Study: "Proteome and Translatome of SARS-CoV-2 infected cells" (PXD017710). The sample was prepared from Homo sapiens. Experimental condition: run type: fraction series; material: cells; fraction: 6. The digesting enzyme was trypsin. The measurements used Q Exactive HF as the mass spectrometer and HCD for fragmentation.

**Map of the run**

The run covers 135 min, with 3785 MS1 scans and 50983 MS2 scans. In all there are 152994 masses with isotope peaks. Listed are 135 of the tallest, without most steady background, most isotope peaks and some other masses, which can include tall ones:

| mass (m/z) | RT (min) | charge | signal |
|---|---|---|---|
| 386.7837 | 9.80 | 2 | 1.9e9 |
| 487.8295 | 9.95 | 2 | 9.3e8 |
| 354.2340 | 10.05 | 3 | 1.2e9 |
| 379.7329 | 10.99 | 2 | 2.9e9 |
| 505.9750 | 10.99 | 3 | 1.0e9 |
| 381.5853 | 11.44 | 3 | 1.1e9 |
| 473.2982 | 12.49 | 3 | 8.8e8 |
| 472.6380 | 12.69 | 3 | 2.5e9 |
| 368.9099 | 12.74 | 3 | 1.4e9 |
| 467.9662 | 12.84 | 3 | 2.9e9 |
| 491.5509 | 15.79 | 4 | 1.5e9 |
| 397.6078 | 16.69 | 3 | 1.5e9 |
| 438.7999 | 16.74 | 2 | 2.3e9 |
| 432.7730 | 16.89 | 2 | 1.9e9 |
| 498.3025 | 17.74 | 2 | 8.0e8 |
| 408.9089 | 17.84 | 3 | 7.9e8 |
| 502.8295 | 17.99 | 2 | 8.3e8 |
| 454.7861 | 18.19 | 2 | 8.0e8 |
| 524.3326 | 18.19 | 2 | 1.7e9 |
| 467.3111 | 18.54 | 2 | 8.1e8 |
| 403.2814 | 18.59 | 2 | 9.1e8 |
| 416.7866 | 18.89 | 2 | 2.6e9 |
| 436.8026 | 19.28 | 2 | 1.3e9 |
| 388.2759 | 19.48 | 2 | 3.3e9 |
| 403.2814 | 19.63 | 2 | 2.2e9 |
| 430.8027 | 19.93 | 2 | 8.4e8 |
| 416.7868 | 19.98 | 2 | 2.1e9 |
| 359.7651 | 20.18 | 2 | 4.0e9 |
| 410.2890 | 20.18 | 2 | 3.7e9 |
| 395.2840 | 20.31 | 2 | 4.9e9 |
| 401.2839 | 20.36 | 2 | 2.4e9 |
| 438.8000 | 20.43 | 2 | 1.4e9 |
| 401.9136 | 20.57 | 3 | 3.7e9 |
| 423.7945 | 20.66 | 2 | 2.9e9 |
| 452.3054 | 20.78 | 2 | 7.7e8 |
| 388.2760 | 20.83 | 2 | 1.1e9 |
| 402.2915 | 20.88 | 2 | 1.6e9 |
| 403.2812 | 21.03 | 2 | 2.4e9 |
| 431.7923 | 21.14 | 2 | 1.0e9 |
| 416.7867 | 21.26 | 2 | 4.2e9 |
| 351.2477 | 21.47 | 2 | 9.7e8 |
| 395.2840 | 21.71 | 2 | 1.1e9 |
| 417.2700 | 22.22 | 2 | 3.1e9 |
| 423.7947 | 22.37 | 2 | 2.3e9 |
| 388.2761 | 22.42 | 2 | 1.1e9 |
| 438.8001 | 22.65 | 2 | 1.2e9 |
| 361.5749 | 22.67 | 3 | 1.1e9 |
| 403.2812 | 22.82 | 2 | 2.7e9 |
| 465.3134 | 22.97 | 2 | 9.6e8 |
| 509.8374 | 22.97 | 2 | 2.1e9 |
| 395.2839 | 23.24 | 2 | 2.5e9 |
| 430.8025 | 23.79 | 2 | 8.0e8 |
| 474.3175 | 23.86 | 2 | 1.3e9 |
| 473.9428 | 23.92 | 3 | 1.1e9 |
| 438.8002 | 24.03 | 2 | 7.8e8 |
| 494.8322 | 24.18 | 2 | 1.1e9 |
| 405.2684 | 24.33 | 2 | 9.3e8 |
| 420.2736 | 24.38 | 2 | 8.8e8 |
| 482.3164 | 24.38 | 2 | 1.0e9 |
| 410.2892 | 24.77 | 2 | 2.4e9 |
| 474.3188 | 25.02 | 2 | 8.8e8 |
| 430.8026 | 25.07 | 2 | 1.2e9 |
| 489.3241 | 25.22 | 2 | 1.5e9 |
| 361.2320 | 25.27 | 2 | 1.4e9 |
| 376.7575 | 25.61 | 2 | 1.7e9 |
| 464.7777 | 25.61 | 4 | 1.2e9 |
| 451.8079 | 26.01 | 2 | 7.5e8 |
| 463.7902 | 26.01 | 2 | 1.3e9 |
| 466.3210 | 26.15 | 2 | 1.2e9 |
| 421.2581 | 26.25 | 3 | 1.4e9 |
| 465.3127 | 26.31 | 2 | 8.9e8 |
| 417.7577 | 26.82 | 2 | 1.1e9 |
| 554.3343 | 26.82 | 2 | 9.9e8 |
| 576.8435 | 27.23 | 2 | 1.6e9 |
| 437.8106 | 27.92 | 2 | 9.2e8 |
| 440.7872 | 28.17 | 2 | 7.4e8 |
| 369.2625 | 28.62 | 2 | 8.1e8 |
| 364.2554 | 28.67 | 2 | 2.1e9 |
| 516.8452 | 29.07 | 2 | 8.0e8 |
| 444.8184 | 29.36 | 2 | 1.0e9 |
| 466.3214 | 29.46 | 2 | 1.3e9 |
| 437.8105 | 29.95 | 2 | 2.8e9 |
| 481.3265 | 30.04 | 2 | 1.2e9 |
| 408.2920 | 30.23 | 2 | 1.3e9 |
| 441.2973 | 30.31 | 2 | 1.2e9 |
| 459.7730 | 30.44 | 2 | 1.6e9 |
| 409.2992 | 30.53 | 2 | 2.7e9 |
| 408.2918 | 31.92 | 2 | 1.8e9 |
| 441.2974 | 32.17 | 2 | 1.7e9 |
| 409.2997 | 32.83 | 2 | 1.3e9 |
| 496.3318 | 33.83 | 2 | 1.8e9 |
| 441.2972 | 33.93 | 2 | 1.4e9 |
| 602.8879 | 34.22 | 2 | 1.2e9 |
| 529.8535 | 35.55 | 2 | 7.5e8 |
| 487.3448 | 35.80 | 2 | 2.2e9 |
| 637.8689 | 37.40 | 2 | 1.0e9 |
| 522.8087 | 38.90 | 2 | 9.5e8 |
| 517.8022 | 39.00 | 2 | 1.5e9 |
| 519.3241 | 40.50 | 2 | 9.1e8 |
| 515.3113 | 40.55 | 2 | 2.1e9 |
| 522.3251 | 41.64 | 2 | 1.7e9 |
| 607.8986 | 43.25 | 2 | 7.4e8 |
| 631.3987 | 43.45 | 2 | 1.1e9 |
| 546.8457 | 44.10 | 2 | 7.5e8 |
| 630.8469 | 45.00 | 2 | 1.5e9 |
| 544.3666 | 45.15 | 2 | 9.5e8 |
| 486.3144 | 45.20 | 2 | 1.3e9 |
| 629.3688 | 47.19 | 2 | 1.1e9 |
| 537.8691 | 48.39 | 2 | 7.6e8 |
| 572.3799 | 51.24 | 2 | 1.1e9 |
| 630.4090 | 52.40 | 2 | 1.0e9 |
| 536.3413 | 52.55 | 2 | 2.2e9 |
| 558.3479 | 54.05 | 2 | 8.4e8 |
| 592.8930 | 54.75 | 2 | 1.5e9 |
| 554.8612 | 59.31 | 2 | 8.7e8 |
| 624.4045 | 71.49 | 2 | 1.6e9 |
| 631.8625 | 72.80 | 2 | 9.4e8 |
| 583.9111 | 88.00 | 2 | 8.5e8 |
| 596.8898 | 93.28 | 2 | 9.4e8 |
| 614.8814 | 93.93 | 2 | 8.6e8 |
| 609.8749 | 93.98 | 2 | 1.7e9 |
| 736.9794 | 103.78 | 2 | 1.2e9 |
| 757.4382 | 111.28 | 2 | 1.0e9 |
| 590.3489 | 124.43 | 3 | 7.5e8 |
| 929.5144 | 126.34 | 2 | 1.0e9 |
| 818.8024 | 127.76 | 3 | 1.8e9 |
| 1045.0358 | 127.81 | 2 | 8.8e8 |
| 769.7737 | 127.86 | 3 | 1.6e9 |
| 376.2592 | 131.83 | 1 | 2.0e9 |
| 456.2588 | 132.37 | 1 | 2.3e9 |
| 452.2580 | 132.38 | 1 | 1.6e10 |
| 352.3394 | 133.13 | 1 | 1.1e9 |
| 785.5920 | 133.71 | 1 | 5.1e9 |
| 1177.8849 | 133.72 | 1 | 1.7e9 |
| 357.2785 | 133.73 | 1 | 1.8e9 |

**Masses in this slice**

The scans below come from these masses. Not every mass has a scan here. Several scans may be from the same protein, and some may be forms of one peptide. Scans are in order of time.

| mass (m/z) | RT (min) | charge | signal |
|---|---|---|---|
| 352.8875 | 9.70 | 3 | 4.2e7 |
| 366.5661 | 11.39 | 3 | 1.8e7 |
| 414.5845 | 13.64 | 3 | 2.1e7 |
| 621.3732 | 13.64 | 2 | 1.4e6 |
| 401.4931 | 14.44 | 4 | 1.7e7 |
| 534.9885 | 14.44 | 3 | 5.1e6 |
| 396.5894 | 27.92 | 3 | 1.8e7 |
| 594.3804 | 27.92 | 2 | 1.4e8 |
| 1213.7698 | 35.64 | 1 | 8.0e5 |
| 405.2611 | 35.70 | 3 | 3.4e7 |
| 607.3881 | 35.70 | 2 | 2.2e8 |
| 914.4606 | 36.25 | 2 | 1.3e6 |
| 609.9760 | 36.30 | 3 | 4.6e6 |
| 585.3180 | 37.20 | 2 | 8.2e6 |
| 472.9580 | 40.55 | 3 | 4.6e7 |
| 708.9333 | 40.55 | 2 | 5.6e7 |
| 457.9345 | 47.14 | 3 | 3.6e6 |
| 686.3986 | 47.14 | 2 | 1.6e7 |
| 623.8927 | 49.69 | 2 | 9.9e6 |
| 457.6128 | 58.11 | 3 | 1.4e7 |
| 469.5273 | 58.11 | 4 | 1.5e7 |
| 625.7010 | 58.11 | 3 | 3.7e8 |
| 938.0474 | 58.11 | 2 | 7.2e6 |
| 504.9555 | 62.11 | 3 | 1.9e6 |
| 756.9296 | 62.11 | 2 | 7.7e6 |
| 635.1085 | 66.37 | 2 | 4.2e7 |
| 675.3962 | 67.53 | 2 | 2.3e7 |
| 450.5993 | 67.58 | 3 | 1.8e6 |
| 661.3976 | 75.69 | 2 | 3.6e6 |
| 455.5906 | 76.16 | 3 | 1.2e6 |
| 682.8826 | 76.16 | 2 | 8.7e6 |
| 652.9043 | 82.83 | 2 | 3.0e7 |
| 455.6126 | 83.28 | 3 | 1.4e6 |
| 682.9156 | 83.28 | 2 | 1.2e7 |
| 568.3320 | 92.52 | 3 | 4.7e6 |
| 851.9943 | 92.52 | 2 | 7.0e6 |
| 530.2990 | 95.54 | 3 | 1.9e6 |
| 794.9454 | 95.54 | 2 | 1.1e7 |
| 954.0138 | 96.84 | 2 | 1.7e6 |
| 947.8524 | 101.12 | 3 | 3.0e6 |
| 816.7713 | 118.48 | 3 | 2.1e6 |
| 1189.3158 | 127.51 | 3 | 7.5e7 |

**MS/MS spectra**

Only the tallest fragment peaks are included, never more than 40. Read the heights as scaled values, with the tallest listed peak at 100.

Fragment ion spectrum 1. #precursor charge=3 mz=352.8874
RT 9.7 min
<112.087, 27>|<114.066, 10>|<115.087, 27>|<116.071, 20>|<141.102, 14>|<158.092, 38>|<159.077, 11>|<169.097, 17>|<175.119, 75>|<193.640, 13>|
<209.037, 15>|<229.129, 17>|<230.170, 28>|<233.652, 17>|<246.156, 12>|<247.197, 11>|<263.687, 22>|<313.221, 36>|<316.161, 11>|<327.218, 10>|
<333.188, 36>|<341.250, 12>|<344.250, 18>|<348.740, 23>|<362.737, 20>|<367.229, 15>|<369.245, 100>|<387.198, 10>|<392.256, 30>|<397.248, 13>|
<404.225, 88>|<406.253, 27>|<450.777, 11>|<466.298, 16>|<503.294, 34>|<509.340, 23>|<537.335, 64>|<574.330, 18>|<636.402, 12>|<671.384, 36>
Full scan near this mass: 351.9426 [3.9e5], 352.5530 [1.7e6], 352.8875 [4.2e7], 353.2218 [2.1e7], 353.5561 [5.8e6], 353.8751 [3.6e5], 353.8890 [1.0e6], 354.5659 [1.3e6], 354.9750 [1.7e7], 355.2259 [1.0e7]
Top hit: (+229.16)-RPAVASAR
Conf.: fairly high, 90%
Alternatives: none
Peak annotations: 175.12 [y1] | 246.16 [y2] | 333.19 [y3] | 404.23 [y4] | 503.29 [y5] | 574.33 [y6] | 671.38 [y7] | 193.64 [b1 2+] | 327.22 [b4 2+] | 362.74 [b5 2+] | 406.25 [b6 2+] | 158.09 [y1-NH3] | 229.13 [y2-NH3] | 316.16 [y3-NH3] | 387.20 [y4-NH3] | 466.30 [b2-NH3] | 233.65 [b2-NH3 2+] | 537.34 [b3-NH3] | 636.40 [b4-NH3] | 397.25 [b6-H2O 2+] | 141.10 [internal PA-CO] | 159.08 [internal AS] | 169.10 [internal PA] | 112.09 [R-NH3 immonium] | 230.17 [tag ion]

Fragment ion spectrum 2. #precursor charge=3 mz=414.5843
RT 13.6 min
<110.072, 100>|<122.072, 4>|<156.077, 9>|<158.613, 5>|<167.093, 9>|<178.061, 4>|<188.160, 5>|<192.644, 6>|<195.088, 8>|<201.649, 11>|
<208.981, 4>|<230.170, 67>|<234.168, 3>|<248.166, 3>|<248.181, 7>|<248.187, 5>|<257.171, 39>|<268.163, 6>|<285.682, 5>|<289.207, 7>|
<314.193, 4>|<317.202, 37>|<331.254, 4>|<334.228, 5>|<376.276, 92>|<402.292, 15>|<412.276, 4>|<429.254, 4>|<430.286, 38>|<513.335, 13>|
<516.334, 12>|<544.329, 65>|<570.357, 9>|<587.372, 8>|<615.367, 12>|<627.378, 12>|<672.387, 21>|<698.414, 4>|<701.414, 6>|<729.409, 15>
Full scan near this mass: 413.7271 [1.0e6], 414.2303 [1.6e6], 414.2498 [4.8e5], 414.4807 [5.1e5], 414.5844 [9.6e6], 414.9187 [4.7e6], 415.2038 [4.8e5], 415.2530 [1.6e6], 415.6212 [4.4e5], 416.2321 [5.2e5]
Top hit: (+229.16)-SINAGGHK(+229.16)
Conf.: high, 99%
Alternatives: none
Peak annotations: 376.28 [y1] | 513.34 [y2] | 257.17 [y2 2+] | 570.36 [y3] | 285.68 [y3 2+] | 627.38 [y4] | 314.19 [y4 2+] | 698.41 [y5] | 317.20 [b1] | 430.29 [b2] | 544.33 [b3] | 615.37 [b4] | 672.39 [b5] | 729.41 [b6] | 412.28 [b2-H2O] | 289.21 [a1] | 402.29 [a2] | 516.33 [a3] | 587.37 [a4] | 701.41 [a6] | 167.09 [internal GH-CO] | 195.09 [internal GH] | 110.07 [H immonium] | 230.17 [tag ion]

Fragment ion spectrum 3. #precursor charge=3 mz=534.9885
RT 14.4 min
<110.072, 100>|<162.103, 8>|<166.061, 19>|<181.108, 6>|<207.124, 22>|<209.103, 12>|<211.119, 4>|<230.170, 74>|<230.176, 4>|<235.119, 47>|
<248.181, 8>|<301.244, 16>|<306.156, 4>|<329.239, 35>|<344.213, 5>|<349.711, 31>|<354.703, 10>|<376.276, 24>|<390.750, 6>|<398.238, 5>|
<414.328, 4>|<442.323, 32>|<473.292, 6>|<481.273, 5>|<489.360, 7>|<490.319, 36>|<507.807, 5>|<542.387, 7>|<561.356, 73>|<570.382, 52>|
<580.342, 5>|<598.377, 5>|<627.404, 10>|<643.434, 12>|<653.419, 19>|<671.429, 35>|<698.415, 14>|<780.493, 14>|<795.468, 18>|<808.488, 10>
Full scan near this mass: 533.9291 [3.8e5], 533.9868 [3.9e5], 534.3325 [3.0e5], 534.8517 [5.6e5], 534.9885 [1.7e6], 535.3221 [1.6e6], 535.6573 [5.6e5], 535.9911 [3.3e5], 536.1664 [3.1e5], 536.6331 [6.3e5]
Top hit: (+229.16)-VIQTHPHANK(+229.16)
Conf.: high, 99%
Alternatives: none
Peak annotations: 376.28 [y1] | 490.32 [y2] | 561.36 [y3] | 698.42 [y4] | 349.71 [y4 2+] | 795.47 [y5] | 398.24 [y5 2+] | 329.24 [b1] | 442.32 [b2] | 570.38 [b3] | 671.43 [b4] | 808.49 [b5] | 473.29 [y2-NH3] | 653.42 [b4-H2O] | 301.24 [a1] | 414.33 [a2] | 542.39 [a3] | 643.43 [a4] | 780.49 [a5] | 181.11 [internal HA-CO] | 207.12 [internal HP-CO] | 209.10 [internal HA] | 235.12 [internal HP] | 306.16 [internal PHA] | 110.07 [H immonium] | 230.17 [tag ion]

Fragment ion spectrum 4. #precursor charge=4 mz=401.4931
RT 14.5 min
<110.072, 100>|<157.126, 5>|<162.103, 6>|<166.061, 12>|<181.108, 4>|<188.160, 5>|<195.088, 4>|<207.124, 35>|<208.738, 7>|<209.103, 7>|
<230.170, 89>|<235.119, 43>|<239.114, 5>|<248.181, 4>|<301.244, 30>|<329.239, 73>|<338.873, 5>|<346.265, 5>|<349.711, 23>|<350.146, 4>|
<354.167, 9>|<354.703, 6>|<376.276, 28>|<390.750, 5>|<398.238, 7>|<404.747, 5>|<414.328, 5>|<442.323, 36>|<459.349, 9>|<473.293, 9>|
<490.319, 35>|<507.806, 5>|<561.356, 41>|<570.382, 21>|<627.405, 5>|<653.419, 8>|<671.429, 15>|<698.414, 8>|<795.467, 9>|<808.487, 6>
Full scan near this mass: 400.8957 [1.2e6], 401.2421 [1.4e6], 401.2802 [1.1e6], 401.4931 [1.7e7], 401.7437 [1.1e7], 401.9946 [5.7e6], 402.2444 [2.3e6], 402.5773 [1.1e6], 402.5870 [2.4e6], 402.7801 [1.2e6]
Same neutral mass as scan 3, in a different charge state and at about the same time. Recurring here: that scan's b5, y1, y2, y3, y4, y4 2+, y5 and y5 2+.
Top hit: (+229.16)-VIQTHPHANK(+229.16)
Conf.: high, 99%
Alternatives: none
Peak annotations: 376.28 [y1] | 490.32 [y2] | 561.36 [y3] | 698.41 [y4] | 349.71 [y4 2+] | 795.47 [y5] | 398.24 [y5 2+] | 329.24 [b1] | 442.32 [b2] | 570.38 [b3] | 671.43 [b4] | 808.49 [b5] | 404.75 [b5 2+] | 473.29 [y2-NH3] | 653.42 [b4-H2O] | 301.24 [a1] | 414.33 [a2] | 181.11 [internal HA-CO] | 207.12 [internal HP-CO] | 209.10 [internal HA] | 235.12 [internal HP] | 239.11 [internal TH] | 110.07 [H immonium] | 230.17 [tag ion]

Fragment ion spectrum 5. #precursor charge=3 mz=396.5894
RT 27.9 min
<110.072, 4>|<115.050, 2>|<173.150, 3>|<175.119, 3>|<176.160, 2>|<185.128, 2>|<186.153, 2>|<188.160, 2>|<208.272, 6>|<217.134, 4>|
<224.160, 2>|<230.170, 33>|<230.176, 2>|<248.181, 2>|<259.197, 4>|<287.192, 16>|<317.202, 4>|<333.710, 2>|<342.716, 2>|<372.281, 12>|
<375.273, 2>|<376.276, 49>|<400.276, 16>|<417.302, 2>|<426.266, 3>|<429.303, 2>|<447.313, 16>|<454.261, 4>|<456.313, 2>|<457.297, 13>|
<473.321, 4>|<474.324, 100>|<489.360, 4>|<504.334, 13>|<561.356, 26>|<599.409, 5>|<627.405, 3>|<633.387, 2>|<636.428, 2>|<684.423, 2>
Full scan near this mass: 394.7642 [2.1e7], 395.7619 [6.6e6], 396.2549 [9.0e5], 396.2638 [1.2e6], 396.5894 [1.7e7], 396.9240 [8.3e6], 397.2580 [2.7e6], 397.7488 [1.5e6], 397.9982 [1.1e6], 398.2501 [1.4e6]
Top hit: (+229.16)-GILNGQK(+229.16)
Conf.: fairly high, 95%
Alternatives: none
Peak annotations: 376.28 [y1] | 504.33 [y2] | 561.36 [y3] | 287.19 [b1] | 400.28 [b2] | 627.41 [b4] | 684.42 [b5] | 259.20 [a1] | 372.28 [a2] | 599.41 [a4] | 230.17 [tag ion]

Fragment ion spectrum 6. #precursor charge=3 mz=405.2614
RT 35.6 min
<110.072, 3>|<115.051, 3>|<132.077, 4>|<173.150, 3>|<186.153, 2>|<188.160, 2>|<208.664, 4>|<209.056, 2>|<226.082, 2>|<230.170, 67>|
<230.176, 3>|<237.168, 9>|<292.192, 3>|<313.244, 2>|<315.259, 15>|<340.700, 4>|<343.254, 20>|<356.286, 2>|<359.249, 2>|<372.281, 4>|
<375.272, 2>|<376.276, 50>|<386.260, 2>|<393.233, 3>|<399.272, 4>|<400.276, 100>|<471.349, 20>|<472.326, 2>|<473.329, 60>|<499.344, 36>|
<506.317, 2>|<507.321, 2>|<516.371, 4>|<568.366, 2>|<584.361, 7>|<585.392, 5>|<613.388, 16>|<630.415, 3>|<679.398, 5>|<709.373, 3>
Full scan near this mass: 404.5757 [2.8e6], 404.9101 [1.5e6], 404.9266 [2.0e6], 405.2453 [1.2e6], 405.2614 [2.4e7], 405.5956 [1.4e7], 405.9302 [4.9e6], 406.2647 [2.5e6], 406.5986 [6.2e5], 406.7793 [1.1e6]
Top hit: (+229.16)-IGVNQPK(+229.16)
Conf.: high, 99%
Alternatives: none
Peak annotations: 376.28 [y1] | 473.33 [y2] | 237.17 [y2 2+] | 343.25 [b1] | 400.28 [b2] | 499.34 [b3] | 613.39 [b4] | 359.25 [y1-NH3] | 584.36 [y3-NH3] | 315.26 [a1] | 372.28 [a2] | 471.35 [a3] | 585.39 [a4] | 230.17 [tag ion]

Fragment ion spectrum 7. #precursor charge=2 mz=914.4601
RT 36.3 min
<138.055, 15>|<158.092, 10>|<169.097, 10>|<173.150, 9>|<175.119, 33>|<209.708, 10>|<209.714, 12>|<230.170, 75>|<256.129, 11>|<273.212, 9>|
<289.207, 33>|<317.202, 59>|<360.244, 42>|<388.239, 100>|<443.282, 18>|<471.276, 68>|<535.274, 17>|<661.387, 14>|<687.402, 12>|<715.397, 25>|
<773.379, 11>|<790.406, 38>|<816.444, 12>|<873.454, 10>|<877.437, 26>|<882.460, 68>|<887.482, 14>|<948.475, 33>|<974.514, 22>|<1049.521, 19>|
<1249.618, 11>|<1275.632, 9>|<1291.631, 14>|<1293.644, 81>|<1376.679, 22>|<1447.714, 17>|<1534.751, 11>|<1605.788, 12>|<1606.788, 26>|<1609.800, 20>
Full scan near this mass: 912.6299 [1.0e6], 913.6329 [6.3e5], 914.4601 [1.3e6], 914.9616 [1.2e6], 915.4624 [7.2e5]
Top hit: (+229.16)-SAM(+15.99)PFTASPASSTTAR
Conf.: high, 99%
Alternatives: none
Peak annotations: 175.12 [y1] | 790.41 [y8] | 877.44 [y9] | 948.48 [y10] | 1049.52 [y11] | 317.20 [b1] | 388.24 [b2] | 535.27 [b3] | 1293.64 [b11] | 158.09 [y1-NH3] | 773.38 [y8-NH3] | 1376.68 [y14-CH4SO] | 1447.71 [y15-CH4SO] | 471.28 [b3-CH4SO] | 715.40 [b5-CH4SO] | 816.44 [b6-CH4SO] | 887.48 [b7-CH4SO] | 974.51 [b8-CH4SO] | 1275.63 [b11-H2O] | 289.21 [a1] | 360.24 [a2] | 882.46 [p-CH4SO 2+] | 169.10 [internal PA] | 256.13 [internal ASP] | 230.17 [tag ion]

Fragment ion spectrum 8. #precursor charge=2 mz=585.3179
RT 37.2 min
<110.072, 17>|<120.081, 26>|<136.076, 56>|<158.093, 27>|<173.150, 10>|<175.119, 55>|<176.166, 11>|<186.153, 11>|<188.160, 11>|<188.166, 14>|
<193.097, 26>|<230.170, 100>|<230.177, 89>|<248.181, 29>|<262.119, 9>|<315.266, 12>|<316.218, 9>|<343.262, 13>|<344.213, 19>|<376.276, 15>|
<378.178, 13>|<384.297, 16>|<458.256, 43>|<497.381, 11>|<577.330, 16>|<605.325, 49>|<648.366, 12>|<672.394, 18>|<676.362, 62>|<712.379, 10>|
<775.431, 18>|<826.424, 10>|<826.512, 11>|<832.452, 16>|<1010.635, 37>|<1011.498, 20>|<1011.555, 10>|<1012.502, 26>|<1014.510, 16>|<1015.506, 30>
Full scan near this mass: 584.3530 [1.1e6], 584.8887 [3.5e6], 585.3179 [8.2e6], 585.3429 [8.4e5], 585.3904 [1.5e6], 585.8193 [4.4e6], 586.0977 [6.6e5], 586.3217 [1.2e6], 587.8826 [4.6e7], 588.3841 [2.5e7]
Top hit: (+229.16)-NNFAVGYR
Conf.: high, 99%
Alternatives: none
Peak annotations: 175.12 [y1] | 712.38 [y6] | 826.42 [y7] | 344.21 [b1] | 458.26 [b2] | 605.33 [b3] | 676.36 [b4] | 775.43 [b5] | 832.45 [b6] | 158.09 [y1-NH3] | 378.18 [y3-NH3] | 316.22 [a1] | 577.33 [a3] | 648.37 [a4] | 262.12 [internal NF] | 120.08 [F immonium] | 136.08 [Y immonium] | 230.17 [tag ion]

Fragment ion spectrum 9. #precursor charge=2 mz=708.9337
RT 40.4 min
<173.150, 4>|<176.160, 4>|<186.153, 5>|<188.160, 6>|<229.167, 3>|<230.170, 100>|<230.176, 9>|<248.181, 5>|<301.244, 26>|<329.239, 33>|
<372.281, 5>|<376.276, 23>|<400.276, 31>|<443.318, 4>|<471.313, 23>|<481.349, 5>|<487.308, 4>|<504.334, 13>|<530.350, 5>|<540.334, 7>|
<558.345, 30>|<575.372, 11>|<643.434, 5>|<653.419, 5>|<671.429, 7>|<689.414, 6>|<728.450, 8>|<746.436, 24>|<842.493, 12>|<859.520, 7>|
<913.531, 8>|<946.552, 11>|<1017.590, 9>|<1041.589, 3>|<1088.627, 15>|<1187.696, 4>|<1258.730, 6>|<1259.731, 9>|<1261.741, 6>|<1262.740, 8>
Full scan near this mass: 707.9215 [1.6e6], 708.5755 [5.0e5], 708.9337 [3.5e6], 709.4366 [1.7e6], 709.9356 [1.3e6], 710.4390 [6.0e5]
Top hit: (+229.16)-VAASIGNAQK(+229.16)
Conf.: high, 99%
Alternatives: none
Peak annotations: 376.28 [y1] | 504.33 [y2] | 575.37 [y3] | 689.41 [y4] | 746.44 [y5] | 859.52 [y6] | 946.55 [y7] | 1017.59 [y8] | 1088.63 [y9] | 329.24 [b1] | 400.28 [b2] | 471.31 [b3] | 558.35 [b4] | 671.43 [b5] | 728.45 [b6] | 842.49 [b7] | 913.53 [b8] | 1041.59 [b9] | 487.31 [y2-NH3] | 540.33 [b4-H2O] | 653.42 [b5-H2O] | 301.24 [a1] | 372.28 [a2] | 443.32 [a3] | 530.35 [a4] | 643.43 [a5] | 230.17 [tag ion]

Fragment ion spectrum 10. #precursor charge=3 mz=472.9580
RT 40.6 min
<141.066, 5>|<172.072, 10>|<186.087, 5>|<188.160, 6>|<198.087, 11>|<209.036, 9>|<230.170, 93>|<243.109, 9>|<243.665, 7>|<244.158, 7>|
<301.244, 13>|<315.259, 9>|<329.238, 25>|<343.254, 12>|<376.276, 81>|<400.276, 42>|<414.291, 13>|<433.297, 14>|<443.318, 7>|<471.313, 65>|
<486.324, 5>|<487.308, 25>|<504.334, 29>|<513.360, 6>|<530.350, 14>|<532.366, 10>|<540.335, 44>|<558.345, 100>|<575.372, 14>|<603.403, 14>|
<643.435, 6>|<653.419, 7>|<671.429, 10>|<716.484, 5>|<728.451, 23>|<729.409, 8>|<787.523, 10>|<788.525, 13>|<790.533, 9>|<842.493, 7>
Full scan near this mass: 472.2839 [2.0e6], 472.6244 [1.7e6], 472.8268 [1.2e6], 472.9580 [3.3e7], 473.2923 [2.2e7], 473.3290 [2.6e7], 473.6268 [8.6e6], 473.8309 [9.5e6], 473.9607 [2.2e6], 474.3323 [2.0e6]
The same neutral mass as scan 9, at another charge and at about the same time. The peaks in common include that scan's b3, b4, b5, b6, b7, y1, y2 and y3.
Top hit: (+229.16)-VAASIGNAQK(+229.16)
Conf.: high, 99%
Alternatives: none
Peak annotations: 376.28 [y1] | 504.33 [y2] | 575.37 [y3] | 329.24 [b1] | 400.28 [b2] | 471.31 [b3] | 558.35 [b4] | 671.43 [b5] | 728.45 [b6] | 842.49 [b7] | 486.32 [y2-H2O] | 487.31 [y2-NH3] | 244.16 [y2-NH3 2+] | 729.41 [y5-NH3] | 540.34 [b4-H2O] | 653.42 [b5-H2O] | 301.24 [a1] | 443.32 [a3] | 530.35 [a4] | 643.44 [a5] | 172.07 [internal GN] | 186.09 [internal NA] | 243.11 [internal GNA] | 230.17 [tag ion]

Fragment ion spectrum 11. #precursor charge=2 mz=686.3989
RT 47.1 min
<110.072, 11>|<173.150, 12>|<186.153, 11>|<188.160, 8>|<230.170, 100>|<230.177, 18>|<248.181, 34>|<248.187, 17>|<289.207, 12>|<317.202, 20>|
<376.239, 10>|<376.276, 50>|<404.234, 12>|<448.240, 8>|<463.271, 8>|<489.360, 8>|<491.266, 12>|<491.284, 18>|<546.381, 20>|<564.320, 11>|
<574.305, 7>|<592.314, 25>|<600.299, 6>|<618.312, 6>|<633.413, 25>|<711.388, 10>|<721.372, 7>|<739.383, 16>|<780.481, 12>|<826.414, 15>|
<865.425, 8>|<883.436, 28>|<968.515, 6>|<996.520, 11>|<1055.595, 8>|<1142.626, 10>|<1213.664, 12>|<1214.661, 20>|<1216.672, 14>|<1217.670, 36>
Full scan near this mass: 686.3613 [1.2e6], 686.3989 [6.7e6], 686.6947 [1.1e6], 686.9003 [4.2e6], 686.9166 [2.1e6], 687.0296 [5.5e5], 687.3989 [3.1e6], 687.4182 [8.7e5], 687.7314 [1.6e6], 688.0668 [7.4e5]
Top hit: (+229.16)-SSSTFSGIK(+229.16)
Conf.: high, 99%
Alternatives: none
Peak annotations: 376.28 [y1] | 489.36 [y2] | 546.38 [y3] | 633.41 [y4] | 780.48 [y5] | 1055.60 [y8] | 317.20 [b1] | 404.23 [b2] | 491.27 [b3] | 592.31 [b4] | 739.38 [b5] | 826.41 [b6] | 883.44 [b7] | 996.52 [b8] | 574.31 [b4-H2O] | 721.37 [b5-H2O] | 865.43 [b7-H2O] | 289.21 [a1] | 376.24 [a2] | 463.27 [a3] | 564.32 [a4] | 711.39 [a5] | 230.17 [tag ion]

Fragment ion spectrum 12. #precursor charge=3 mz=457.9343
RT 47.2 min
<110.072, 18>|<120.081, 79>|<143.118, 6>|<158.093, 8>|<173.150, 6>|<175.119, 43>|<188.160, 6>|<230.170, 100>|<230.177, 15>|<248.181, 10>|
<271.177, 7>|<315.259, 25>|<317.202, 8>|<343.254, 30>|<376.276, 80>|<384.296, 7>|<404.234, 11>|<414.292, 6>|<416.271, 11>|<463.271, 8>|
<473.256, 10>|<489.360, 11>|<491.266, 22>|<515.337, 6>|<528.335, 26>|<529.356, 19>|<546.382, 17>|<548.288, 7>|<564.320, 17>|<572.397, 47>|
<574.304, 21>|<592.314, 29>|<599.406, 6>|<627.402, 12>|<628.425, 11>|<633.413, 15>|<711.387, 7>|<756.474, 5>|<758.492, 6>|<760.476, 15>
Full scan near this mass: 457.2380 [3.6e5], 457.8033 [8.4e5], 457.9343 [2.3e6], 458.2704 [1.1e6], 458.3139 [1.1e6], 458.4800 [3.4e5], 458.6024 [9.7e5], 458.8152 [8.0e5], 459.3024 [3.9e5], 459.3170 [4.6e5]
The same neutral mass as scan 11, at another charge and at about the same time. The peaks in common include that scan's b1, b2, b3, b4, y1, y2, y3 and y4.
Top hit: (+229.16)-SSSTFSGIK(+229.16)
Conf.: high, 99%
Alternatives: none
Peak annotations: 376.28 [y1] | 489.36 [y2] | 546.38 [y3] | 633.41 [y4] | 317.20 [b1] | 404.23 [b2] | 491.27 [b3] | 592.31 [b4] | 529.36 [y3-NH3] | 473.26 [b3-H2O] | 574.30 [b4-H2O] | 463.27 [a3] | 564.32 [a4] | 120.08 [F immonium] | 230.17 [tag ion]

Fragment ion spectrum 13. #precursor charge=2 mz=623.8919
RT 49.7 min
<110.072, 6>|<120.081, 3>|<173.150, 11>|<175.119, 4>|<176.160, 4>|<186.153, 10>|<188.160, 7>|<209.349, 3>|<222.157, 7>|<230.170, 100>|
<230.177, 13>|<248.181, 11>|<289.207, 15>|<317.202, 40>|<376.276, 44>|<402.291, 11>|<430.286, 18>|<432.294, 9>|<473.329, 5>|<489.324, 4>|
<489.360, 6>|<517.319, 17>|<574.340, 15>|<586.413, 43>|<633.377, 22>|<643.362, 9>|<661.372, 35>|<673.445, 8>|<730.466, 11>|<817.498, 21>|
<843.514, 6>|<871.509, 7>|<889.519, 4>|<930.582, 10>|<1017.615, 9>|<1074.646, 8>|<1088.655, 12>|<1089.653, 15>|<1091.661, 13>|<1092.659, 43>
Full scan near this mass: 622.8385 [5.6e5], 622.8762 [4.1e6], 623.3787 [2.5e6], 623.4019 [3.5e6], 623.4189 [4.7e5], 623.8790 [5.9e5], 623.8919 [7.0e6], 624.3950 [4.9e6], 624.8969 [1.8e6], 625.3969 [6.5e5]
Top hit: (+229.16)-SLSGSPLK(+229.16)
Conf.: high, 99%
Alternatives: none
Peak annotations: 376.28 [y1] | 489.36 [y2] | 586.41 [y3] | 673.45 [y4] | 730.47 [y5] | 817.50 [y6] | 930.58 [y7] | 317.20 [b1] | 430.29 [b2] | 517.32 [b3] | 574.34 [b4] | 661.37 [b5] | 871.51 [b7] | 643.36 [b5-H2O] | 289.21 [a1] | 402.29 [a2] | 489.32 [a3] | 633.38 [a5] | 843.51 [a7] | 230.17 [tag ion]

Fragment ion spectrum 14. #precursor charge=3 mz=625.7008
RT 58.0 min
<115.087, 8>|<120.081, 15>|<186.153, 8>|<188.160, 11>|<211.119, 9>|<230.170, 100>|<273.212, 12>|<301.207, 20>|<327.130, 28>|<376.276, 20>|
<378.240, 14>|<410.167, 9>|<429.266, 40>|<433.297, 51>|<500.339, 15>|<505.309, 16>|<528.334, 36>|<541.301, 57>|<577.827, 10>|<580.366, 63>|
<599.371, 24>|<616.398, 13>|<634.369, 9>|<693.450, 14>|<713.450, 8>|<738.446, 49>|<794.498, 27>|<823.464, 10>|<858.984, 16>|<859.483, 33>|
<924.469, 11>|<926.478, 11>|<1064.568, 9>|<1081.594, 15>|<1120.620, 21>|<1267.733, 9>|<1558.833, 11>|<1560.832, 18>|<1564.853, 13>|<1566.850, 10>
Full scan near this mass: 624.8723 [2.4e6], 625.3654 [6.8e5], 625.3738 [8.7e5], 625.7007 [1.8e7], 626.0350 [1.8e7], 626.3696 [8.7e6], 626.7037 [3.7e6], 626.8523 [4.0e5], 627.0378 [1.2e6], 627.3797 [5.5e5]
Top hit: (+229.16)-AQVARPGGDTIFGK(+229.16)
Conf.: high, 99%
Alternatives: none
Peak annotations: 376.28 [y1] | 433.30 [y2] | 580.37 [y3] | 693.45 [y4] | 794.50 [y5] | 1120.62 [y9] | 301.21 [b1] | 429.27 [b2] | 528.33 [b3] | 599.37 [b4] | 378.24 [b5 2+] | 1081.59 [b9] | 541.30 [b9 2+] | 738.45 [b5-NH3] | 1064.57 [b9-NH3] | 273.21 [a1] | 500.34 [a3] | 327.13 [internal PGGD] | 120.08 [F immonium] | 230.17 [tag ion]

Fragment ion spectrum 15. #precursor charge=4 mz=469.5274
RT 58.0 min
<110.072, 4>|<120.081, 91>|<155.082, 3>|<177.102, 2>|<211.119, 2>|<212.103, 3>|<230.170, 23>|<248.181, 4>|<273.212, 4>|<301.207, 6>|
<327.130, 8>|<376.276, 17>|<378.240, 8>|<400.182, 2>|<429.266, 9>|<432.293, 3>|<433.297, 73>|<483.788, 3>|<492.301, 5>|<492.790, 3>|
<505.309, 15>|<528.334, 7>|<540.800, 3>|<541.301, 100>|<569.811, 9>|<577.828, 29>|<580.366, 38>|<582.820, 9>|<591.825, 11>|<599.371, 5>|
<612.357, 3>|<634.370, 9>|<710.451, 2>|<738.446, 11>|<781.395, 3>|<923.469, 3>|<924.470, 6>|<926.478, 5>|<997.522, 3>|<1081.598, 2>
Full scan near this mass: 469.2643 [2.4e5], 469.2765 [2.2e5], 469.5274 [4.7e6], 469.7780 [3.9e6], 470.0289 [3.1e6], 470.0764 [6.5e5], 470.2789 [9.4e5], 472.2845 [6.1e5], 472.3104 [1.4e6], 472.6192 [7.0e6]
The same neutral mass as scan 14, in a different charge state and at about the same time. Shared peaks include that scan's b3, b4, b5 2+, b9, b9 2+, y1, y2 and y3.
Top hit: (+229.16)-AQVARPGGDTIFGK(+229.16)
Conf.: high, 99%
Alternatives: none
Peak annotations: 376.28 [y1] | 433.30 [y2] | 580.37 [y3] | 301.21 [b1] | 429.27 [b2] | 528.33 [b3] | 599.37 [b4] | 378.24 [b5 2+] | 483.79 [b8 2+] | 1081.60 [b9] | 541.30 [b9 2+] | 591.83 [b10 2+] | 738.45 [b5-NH3] | 582.82 [b10-H2O 2+] | 273.21 [a1] | 155.08 [internal PG] | 212.10 [internal PGG] | 327.13 [internal PGGD] | 120.08 [F immonium] | 230.17 [tag ion]

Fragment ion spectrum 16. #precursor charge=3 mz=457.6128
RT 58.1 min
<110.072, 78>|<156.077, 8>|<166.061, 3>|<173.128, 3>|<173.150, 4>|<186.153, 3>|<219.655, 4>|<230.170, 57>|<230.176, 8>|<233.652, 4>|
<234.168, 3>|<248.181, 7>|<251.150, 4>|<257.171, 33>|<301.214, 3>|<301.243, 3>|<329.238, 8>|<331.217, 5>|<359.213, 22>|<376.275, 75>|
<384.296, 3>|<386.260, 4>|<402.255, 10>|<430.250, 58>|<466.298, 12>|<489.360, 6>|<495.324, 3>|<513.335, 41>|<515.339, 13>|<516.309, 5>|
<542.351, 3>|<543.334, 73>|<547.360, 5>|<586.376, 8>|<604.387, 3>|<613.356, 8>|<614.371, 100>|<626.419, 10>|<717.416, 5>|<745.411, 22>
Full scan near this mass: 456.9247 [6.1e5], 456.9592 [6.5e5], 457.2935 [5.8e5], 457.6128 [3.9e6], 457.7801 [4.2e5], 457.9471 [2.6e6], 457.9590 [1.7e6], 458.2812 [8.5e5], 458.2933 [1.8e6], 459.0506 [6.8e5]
Top hit: (+229.16)-EAIAMLHK(+229.16)
Conf.: high, 99%
Alternatives: none
Peak annotations: 376.28 [y1] | 513.34 [y2] | 257.17 [y2 2+] | 626.42 [y3] | 359.21 [b1] | 430.25 [b2] | 543.33 [b3] | 614.37 [b4] | 745.41 [b5] | 495.32 [y2-H2O] | 331.22 [a1] | 402.26 [a2] | 515.34 [a3] | 586.38 [a4] | 717.42 [a5] | 251.15 [internal LH] | 110.07 [H immonium] | 230.17 [tag ion]

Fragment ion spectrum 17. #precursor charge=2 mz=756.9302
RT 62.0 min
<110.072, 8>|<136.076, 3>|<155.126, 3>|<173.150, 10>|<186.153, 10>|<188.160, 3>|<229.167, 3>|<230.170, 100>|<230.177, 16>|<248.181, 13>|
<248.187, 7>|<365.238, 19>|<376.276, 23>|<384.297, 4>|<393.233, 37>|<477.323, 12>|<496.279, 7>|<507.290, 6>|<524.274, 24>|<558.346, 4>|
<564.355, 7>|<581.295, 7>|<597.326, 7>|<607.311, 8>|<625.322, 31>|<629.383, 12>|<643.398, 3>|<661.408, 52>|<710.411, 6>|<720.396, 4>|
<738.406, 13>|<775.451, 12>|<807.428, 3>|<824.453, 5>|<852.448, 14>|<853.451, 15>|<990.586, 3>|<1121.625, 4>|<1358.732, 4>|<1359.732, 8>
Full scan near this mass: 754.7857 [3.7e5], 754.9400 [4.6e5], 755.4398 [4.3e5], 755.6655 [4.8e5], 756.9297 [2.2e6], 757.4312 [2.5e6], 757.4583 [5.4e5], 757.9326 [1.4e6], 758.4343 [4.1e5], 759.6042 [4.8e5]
Top hit: (+229.16)-YMTLNPSTK(+229.16)
Conf.: high, 99%
Alternatives: none
Peak annotations: 376.28 [y1] | 477.32 [y2] | 564.36 [y3] | 661.41 [y4] | 775.45 [y5] | 393.23 [b1] | 524.27 [b2] | 625.32 [b3] | 738.41 [b4] | 852.45 [b5] | 643.40 [y4-H2O] | 607.31 [b3-H2O] | 720.40 [b4-H2O] | 365.24 [a1] | 496.28 [a2] | 597.33 [a3] | 710.41 [a4] | 824.45 [a5] | 136.08 [Y immonium] | 230.17 [tag ion] | 853.45 [b5 iso1]

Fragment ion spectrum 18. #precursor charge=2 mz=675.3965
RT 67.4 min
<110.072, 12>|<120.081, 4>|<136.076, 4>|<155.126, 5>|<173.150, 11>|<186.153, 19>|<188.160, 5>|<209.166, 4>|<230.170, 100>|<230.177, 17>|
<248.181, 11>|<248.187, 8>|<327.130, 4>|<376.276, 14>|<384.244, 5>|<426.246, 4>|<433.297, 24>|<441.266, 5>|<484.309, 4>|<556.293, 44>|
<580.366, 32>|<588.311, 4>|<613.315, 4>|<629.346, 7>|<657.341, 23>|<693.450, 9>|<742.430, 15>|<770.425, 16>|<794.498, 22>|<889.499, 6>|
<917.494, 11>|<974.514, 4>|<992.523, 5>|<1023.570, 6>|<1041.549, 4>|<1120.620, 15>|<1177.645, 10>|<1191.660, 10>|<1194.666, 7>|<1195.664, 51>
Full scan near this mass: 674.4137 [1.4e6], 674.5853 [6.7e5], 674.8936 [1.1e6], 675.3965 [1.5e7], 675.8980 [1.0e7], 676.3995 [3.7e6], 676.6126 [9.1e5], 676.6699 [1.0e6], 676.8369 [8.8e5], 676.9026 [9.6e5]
Compared with scan 15, the neutral mass is about 525.30 Da lighter. Shared peaks include scan 15's y1, y2 and y3. Moved by the same mass: that scan's b9 to 556.29 (b4 here).
Top hit: (+229.16)-PGGDTIFGK(+229.16)
Conf.: high, 99%
Alternatives: none
Peak annotations: 376.28 [y1] | 433.30 [y2] | 580.37 [y3] | 693.45 [y4] | 794.50 [y5] | 1023.57 [y8] | 384.24 [b2] | 441.27 [b3] | 556.29 [b4] | 657.34 [b5] | 770.43 [b6] | 917.49 [b7] | 974.51 [b8] | 629.35 [a5] | 742.43 [a6] | 889.50 [a7] | 120.08 [F immonium] | 230.17 [tag ion]

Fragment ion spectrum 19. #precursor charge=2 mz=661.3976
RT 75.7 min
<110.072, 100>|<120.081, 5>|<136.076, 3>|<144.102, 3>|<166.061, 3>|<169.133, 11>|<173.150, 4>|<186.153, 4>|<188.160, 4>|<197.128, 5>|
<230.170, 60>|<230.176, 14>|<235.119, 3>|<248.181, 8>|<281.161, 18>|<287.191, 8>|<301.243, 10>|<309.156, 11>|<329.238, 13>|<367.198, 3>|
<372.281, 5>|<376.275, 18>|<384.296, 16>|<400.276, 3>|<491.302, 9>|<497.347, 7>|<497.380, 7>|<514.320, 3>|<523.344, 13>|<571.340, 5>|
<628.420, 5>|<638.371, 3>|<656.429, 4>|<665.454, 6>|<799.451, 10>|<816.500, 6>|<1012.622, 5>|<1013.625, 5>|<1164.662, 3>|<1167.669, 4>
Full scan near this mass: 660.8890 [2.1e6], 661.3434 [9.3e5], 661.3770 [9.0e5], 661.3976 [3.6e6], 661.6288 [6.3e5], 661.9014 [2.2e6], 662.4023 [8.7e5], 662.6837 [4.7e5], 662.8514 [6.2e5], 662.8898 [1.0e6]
Top hit: (+229.16)-GINGIDFK(+229.16)
Conf.: high, 99%
Alternatives: none
Peak annotations: 376.28 [y1] | 523.34 [y2] | 638.37 [y3] | 287.19 [b1] | 400.28 [b2] | 514.32 [b3] | 571.34 [b4] | 799.45 [b6] | 372.28 [a2] | 120.08 [F immonium] | 230.17 [tag ion]

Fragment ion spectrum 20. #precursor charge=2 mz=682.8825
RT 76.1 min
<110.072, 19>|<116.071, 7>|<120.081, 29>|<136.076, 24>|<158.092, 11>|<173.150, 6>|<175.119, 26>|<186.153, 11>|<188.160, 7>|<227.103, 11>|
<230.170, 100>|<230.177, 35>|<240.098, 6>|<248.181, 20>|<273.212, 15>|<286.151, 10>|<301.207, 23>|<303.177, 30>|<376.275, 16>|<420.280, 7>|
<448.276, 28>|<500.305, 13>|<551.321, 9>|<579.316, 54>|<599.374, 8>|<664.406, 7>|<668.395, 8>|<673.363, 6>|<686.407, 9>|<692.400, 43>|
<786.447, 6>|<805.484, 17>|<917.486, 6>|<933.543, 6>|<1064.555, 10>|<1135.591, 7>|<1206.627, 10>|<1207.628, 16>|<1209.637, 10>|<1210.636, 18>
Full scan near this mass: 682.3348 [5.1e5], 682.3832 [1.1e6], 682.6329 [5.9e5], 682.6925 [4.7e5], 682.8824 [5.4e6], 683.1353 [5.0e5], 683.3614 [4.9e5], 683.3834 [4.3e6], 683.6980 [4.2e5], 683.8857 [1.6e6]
Top hit: (+229.16)-AFMIIQEQR
Conf.: high, 99%
Alternatives: none
Peak annotations: 175.12 [y1] | 303.18 [y2] | 673.36 [y5] | 786.45 [y6] | 917.49 [y7] | 1064.56 [y8] | 301.21 [b1] | 448.28 [b2] | 579.32 [b3] | 692.40 [b4] | 805.48 [b5] | 933.54 [b6] | 158.09 [y1-NH3] | 286.15 [y2-NH3] | 273.21 [a1] | 420.28 [a2] | 551.32 [a3] | 664.41 [a4] | 120.08 [F immonium] | 230.17 [tag ion]

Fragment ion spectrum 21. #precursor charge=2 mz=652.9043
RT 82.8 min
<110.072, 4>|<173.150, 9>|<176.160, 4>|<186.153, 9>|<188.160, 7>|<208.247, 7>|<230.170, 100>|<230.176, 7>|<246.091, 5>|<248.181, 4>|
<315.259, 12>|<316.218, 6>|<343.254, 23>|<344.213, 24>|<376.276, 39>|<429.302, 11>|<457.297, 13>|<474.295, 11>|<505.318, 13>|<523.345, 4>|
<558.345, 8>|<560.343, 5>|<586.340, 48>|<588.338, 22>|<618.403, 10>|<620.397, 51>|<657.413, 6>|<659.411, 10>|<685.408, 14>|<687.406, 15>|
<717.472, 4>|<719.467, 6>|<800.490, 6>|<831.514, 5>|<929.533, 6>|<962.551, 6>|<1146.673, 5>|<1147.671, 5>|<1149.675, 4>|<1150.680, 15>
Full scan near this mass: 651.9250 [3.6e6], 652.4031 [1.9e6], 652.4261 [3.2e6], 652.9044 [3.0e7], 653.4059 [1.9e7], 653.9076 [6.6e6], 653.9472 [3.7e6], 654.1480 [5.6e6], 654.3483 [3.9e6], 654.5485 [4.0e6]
Top hit: (+229.16)-LMNVIEK(+229.16)
Conf.: high, 99%
Alternatives: none
Peak annotations: 376.28 [y1] | 505.32 [y2] | 618.40 [y3] | 717.47 [y4] | 831.51 [y5] | 962.55 [y6] | 343.25 [b1] | 474.30 [b2] | 588.34 [b3] | 687.41 [b4] | 800.49 [b5] | 929.53 [b6] | 315.26 [a1] | 560.34 [a3] | 659.41 [a4] | 230.17 [tag ion]

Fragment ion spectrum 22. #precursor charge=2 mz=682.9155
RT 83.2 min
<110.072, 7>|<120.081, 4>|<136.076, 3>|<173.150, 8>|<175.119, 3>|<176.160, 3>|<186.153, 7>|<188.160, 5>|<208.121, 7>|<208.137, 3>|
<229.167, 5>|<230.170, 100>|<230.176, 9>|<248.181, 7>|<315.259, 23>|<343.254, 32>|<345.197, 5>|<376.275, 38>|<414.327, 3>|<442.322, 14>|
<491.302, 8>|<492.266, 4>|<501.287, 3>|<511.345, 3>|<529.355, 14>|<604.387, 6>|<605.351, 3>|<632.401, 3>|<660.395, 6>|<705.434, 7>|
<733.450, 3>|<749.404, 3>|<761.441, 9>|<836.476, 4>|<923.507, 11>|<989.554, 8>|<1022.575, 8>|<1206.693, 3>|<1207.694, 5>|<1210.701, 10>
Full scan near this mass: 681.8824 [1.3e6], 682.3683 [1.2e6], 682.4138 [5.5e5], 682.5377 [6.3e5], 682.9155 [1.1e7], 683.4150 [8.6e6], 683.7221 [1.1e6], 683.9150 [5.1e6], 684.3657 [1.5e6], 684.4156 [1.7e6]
Top hit: (+229.16)-IVSMTLDK(+229.16)
Conf.: high, 99%
Alternatives: none
Peak annotations: 376.28 [y1] | 491.30 [y2] | 604.39 [y3] | 705.43 [y4] | 836.48 [y5] | 923.51 [y6] | 1022.58 [y7] | 343.25 [b1] | 442.32 [b2] | 529.36 [b3] | 660.40 [b4] | 761.44 [b5] | 989.55 [b7] | 511.35 [b3-H2O] | 315.26 [a1] | 414.33 [a2] | 632.40 [a4] | 733.45 [a5] | 230.17 [tag ion]

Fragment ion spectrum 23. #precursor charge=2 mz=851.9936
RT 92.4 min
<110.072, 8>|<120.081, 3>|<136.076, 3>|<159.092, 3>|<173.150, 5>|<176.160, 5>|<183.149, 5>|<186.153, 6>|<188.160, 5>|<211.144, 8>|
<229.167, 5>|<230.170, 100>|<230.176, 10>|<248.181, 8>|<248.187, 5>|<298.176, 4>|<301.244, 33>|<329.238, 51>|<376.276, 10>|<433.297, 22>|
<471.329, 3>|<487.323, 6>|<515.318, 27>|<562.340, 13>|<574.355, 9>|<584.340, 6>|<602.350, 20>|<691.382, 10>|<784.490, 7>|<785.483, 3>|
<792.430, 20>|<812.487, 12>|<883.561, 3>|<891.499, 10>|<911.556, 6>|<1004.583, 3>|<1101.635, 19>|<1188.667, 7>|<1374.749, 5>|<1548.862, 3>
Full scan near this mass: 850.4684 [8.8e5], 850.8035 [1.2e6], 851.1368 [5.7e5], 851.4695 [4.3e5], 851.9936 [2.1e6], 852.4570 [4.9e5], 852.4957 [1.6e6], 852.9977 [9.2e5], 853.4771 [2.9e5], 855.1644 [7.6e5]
Top hit: (+229.16)-VWSPLVTEEGK(+229.16)
Conf.: high, 99%
Alternatives: none
Peak annotations: 376.28 [y1] | 433.30 [y2] | 562.34 [y3] | 691.38 [y4] | 792.43 [y5] | 891.50 [y6] | 1004.58 [y7] | 1101.64 [y8] | 1188.67 [y9] | 1374.75 [y10] | 329.24 [b1] | 515.32 [b2] | 602.35 [b3] | 812.49 [b5] | 911.56 [b6] | 584.34 [b3-H2O] | 301.24 [a1] | 487.32 [a2] | 574.36 [a3] | 784.49 [a5] | 883.56 [a6] | 183.15 [internal PL-CO] | 211.14 [internal PL] | 298.18 [internal SPL] | 159.09 [W immonium] | 230.17 [tag ion]

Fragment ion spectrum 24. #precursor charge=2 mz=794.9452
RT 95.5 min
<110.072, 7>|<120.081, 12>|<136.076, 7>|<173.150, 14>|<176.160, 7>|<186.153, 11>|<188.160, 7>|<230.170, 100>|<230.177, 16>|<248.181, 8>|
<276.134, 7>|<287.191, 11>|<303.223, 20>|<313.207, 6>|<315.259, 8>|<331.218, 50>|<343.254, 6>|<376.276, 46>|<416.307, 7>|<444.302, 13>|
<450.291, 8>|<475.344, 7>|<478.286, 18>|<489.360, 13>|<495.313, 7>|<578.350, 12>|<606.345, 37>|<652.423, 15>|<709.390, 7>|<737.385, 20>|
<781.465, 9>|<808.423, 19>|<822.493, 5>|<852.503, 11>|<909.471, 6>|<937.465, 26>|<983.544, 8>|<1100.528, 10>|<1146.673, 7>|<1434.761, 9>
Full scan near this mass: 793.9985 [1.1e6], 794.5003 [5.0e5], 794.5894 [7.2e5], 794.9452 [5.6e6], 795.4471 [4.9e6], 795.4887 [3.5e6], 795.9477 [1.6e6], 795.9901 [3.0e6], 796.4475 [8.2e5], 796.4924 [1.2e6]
Top hit: (+229.16)-TFQMAEYLK(+229.16)
Conf.: high, 99%
Alternatives: none
Peak annotations: 376.28 [y1] | 489.36 [y2] | 652.42 [y3] | 781.47 [y4] | 852.50 [y5] | 983.54 [y6] | 331.22 [b1] | 478.29 [b2] | 606.35 [b3] | 737.39 [b4] | 808.42 [b5] | 937.47 [b6] | 1100.53 [b7] | 303.22 [a1] | 450.29 [a2] | 578.35 [a3] | 709.39 [a4] | 909.47 [a6] | 276.13 [internal FQ] | 120.08 [F immonium] | 136.08 [Y immonium] | 230.17 [tag ion]

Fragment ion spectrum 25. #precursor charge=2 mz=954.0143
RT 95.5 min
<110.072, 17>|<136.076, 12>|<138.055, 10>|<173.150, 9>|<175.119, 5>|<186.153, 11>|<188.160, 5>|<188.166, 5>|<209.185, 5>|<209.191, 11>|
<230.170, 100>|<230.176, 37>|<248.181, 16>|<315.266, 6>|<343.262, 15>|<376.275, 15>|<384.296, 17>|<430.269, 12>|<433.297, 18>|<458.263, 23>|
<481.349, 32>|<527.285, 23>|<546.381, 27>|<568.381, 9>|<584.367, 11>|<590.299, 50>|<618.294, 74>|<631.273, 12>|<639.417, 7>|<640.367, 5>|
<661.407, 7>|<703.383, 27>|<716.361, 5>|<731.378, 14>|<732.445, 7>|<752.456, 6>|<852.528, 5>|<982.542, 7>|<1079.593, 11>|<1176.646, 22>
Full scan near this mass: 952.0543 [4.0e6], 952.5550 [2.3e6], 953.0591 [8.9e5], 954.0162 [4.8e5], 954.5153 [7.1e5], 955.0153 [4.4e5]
Top hit: (+229.16)-PMC(+57.02)IPPSYADLGK(+229.16)
Conf.: high, 99%
Alternatives: none
Peak annotations: 376.28 [y1] | 433.30 [y2] | 546.38 [y3] | 661.41 [y4] | 732.45 [y5] | 982.54 [y7] | 1079.59 [y8] | 1176.65 [y9] | 458.26 [b2] | 618.29 [b3] | 731.38 [b4] | 430.27 [a2] | 590.30 [a3] | 703.38 [a4] | 631.27 [internal PPSYAD] | 136.08 [Y immonium] | 230.17 [tag ion]

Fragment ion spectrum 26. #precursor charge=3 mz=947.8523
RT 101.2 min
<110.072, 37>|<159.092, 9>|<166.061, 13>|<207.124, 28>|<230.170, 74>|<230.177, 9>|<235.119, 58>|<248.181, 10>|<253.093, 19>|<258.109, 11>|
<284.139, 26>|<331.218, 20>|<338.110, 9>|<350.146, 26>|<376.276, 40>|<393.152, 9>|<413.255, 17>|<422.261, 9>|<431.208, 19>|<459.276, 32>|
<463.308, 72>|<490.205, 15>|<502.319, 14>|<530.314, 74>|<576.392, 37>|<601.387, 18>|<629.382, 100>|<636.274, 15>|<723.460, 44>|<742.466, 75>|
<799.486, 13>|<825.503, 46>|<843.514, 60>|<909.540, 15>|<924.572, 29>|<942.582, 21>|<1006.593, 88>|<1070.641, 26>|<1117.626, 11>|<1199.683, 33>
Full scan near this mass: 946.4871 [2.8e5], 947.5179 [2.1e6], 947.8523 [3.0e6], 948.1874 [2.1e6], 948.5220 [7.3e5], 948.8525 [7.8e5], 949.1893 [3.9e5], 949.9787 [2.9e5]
Top hit: (+229.16)-TQAVLTVQEPHDGTQPWFISK(+229.16) as its M+1 isotope
Conf.: fairly high, 90%
Alternatives: none
Peak annotations: 376.28 [y1] | 463.31 [y2] | 576.39 [y3] | 723.46 [y4] | 909.54 [y5] | 1006.59 [y6] | 331.22 [b1] | 459.28 [b2] | 530.31 [b3] | 629.38 [b4] | 742.47 [b5] | 843.51 [b6] | 942.58 [b7] | 1070.64 [b8] | 1199.68 [b9] | 1117.63 [y7-NH3] | 825.50 [b6-H2O] | 924.57 [b7-H2O] | 502.32 [a3] | 601.39 [a4] | 207.12 [internal PH-CO] | 235.12 [internal PH] | 253.09 [internal HD] | 258.11 [internal QE] | 284.14 [internal PW] | 350.15 [internal PHD] | 431.21 [internal PWF] | 636.27 [internal PHDGTQ] | 110.07 [H immonium] | 159.09 [W immonium] | 230.17 [tag ion]

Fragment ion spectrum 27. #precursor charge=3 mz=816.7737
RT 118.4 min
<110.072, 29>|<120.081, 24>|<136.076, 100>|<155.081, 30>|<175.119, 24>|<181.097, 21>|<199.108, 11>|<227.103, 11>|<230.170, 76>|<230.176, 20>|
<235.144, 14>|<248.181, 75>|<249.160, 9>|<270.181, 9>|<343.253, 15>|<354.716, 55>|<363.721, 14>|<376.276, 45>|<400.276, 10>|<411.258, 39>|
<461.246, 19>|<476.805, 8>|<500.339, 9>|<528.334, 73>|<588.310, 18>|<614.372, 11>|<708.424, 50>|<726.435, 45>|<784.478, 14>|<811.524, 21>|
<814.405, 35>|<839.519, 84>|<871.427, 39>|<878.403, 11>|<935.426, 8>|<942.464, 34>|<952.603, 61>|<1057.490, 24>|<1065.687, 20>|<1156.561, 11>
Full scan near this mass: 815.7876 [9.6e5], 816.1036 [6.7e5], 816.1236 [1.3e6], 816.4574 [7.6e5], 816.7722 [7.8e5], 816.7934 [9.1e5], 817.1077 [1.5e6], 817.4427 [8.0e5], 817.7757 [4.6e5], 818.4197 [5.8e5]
Top hit: (+229.16)-IGQPTLLLYVDAGPETM(+15.99)TQR
Conf.: high, 99%
Alternatives: none
Peak annotations: 175.12 [y1] | 878.40 [y7] | 935.43 [y8] | 343.25 [b1] | 400.28 [b2] | 528.33 [b3] | 726.44 [b5] | 839.52 [b6] | 952.60 [b7] | 1065.69 [b8] | 588.31 [y5-CH4SO] | 814.41 [y7-CH4SO] | 871.43 [y8-CH4SO] | 942.46 [y9-CH4SO] | 1057.49 [y10-CH4SO] | 1156.56 [y11-CH4SO] | 708.42 [b5-H2O] | 500.34 [a3] | 811.52 [a6] | 155.08 [internal GP] | 181.10 [internal PT-H2O] | 199.11 [internal PT] | 227.10 [internal PE] | 136.08 [Y immonium] | 230.17 [tag ion]

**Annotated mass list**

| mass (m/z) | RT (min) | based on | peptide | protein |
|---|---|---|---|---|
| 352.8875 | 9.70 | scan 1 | (+229.16)-RPAVASAR | - |
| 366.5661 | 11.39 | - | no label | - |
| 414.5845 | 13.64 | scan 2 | (+229.16)-SINAGGHK(+229.16) | VDAC2 |
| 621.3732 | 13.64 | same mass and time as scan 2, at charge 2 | (+229.16)-SINAGGHK(+229.16) | VDAC2 |
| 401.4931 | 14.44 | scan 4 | (+229.16)-VIQTHPHANK(+229.16) | SETD3 |
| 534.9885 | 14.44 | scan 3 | (+229.16)-VIQTHPHANK(+229.16) | SETD3 |
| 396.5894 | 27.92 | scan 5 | (+229.16)-GILNGQK(+229.16) | BAZ1B |
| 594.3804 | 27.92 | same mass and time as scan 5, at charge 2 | (+229.16)-GILNGQK(+229.16) | BAZ1B |
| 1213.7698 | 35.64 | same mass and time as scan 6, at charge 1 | (+229.16)-IGVNQPK(+229.16) | CCT2 |
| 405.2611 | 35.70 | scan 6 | (+229.16)-IGVNQPK(+229.16) | CCT2 |
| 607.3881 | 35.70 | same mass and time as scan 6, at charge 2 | (+229.16)-IGVNQPK(+229.16) | CCT2 |
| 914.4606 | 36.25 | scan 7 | (+229.16)-SAM(+15.99)PFTASPASSTTAR | PDLIM1 |
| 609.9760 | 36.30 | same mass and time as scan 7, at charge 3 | (+229.16)-SAM(+15.99)PFTASPASSTTAR | PDLIM1 |
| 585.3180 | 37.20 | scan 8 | (+229.16)-NNFAVGYR | VDAC2 |
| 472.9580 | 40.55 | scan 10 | (+229.16)-VAASIGNAQK(+229.16) | PDLIM1 |
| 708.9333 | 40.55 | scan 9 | (+229.16)-VAASIGNAQK(+229.16) | PDLIM1 |
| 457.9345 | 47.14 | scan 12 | (+229.16)-SSSTFSGIK(+229.16) | STAG2 |
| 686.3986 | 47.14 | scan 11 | (+229.16)-SSSTFSGIK(+229.16) | STAG2 |
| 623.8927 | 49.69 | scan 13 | (+229.16)-SLSGSPLK(+229.16) | BAZ1B |
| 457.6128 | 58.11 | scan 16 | (+229.16)-EAIAMLHK(+229.16) | STAG2 |
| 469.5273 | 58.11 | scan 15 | (+229.16)-AQVARPGGDTIFGK(+229.16) | HINT1 |
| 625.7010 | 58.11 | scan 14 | (+229.16)-AQVARPGGDTIFGK(+229.16) | HINT1 |
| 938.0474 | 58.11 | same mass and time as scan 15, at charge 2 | (+229.16)-AQVARPGGDTIFGK(+229.16) | HINT1 |
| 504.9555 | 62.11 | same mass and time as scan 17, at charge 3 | (+229.16)-YMTLNPSTK(+229.16) | BAZ1B |
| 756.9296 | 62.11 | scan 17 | (+229.16)-YMTLNPSTK(+229.16) | BAZ1B |
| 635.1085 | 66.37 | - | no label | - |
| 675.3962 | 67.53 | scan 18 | (+229.16)-PGGDTIFGK(+229.16) | HINT1 |
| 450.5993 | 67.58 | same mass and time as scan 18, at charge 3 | (+229.16)-PGGDTIFGK(+229.16) | HINT1 |
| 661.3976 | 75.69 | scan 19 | (+229.16)-GINGIDFK(+229.16) | CERT1 |
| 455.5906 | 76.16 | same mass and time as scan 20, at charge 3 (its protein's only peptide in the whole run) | (+229.16)-AFMIIQEQR | CDCP1 (rests on one peptide) |
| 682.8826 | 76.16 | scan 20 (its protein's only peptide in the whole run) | (+229.16)-AFMIIQEQR | CDCP1 (rests on one peptide) |
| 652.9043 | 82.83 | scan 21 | (+229.16)-LMNVIEK(+229.16) | RFC2 |
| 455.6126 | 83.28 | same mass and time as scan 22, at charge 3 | (+229.16)-IVSMTLDK(+229.16) | STAG2 (or a close relative) |
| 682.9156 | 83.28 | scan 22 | (+229.16)-IVSMTLDK(+229.16) | STAG2 (or a close relative) |
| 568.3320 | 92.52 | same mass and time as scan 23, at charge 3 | (+229.16)-VWSPLVTEEGK(+229.16) | PDLIM1 |
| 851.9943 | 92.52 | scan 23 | (+229.16)-VWSPLVTEEGK(+229.16) | PDLIM1 |
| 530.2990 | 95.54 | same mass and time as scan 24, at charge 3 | (+229.16)-TFQMAEYLK(+229.16) | RFC2 |
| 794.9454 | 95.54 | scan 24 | (+229.16)-TFQMAEYLK(+229.16) | RFC2 |
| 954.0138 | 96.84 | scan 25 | (+229.16)-PMC(+57.02)IPPSYADLGK(+229.16) | VDAC2 |
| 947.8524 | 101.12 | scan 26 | (+229.16)-TQAVLTVQEPHDGTQPWFISK(+229.16) as its M+1 isotope | - |
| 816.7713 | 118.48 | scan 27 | (+229.16)-IGQPTLLLYVDAGPETM(+15.99)TQR | AK1 |
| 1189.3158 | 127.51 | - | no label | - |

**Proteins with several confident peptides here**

- Scans 2, 8 and 25: 3 peptides of Non-selective voltage-gated ion channel VDAC2 (VDAC2, P45880). These scans cover residues 11-23, 178-185 and 278-285 of its 294 residues.
- Scans 5, 13 and 17: 3 peptides of Tyrosine-protein kinase BAZ1B (BAZ1B, Q9UIG0). These scans cover residues 298-306, 345-352 and 410-416 of its 1483 residues.
- Scans 7, 9, 10 and 23: 3 peptides of PDZ and LIM domain protein 1 (PDLIM1, O00151). These scans cover residues 88-98, 123-138 and 247-256 of its 329 residues.
- Scans 11, 12, 16 and 22: 3 peptides of Cohesin subunit SA-2 (STAG2, Q8N3U4). These scans cover residues 375-382, 941-949 and 968-975 of its 1231 residues. 1 of the peptides could also come from a close relative.
- Scans 14, 15 and 18: 2 peptides of Adenosine 5'-monophosphoramidase HINT1 (HINT1, P49773). These scans cover residues 8-21 of its 126 residues.
- Scans 21 and 24: 2 peptides of Replication factor C subunit 2 (RFC2, P35250). These scans cover residues 202-208 and 305-313 of its 354 residues.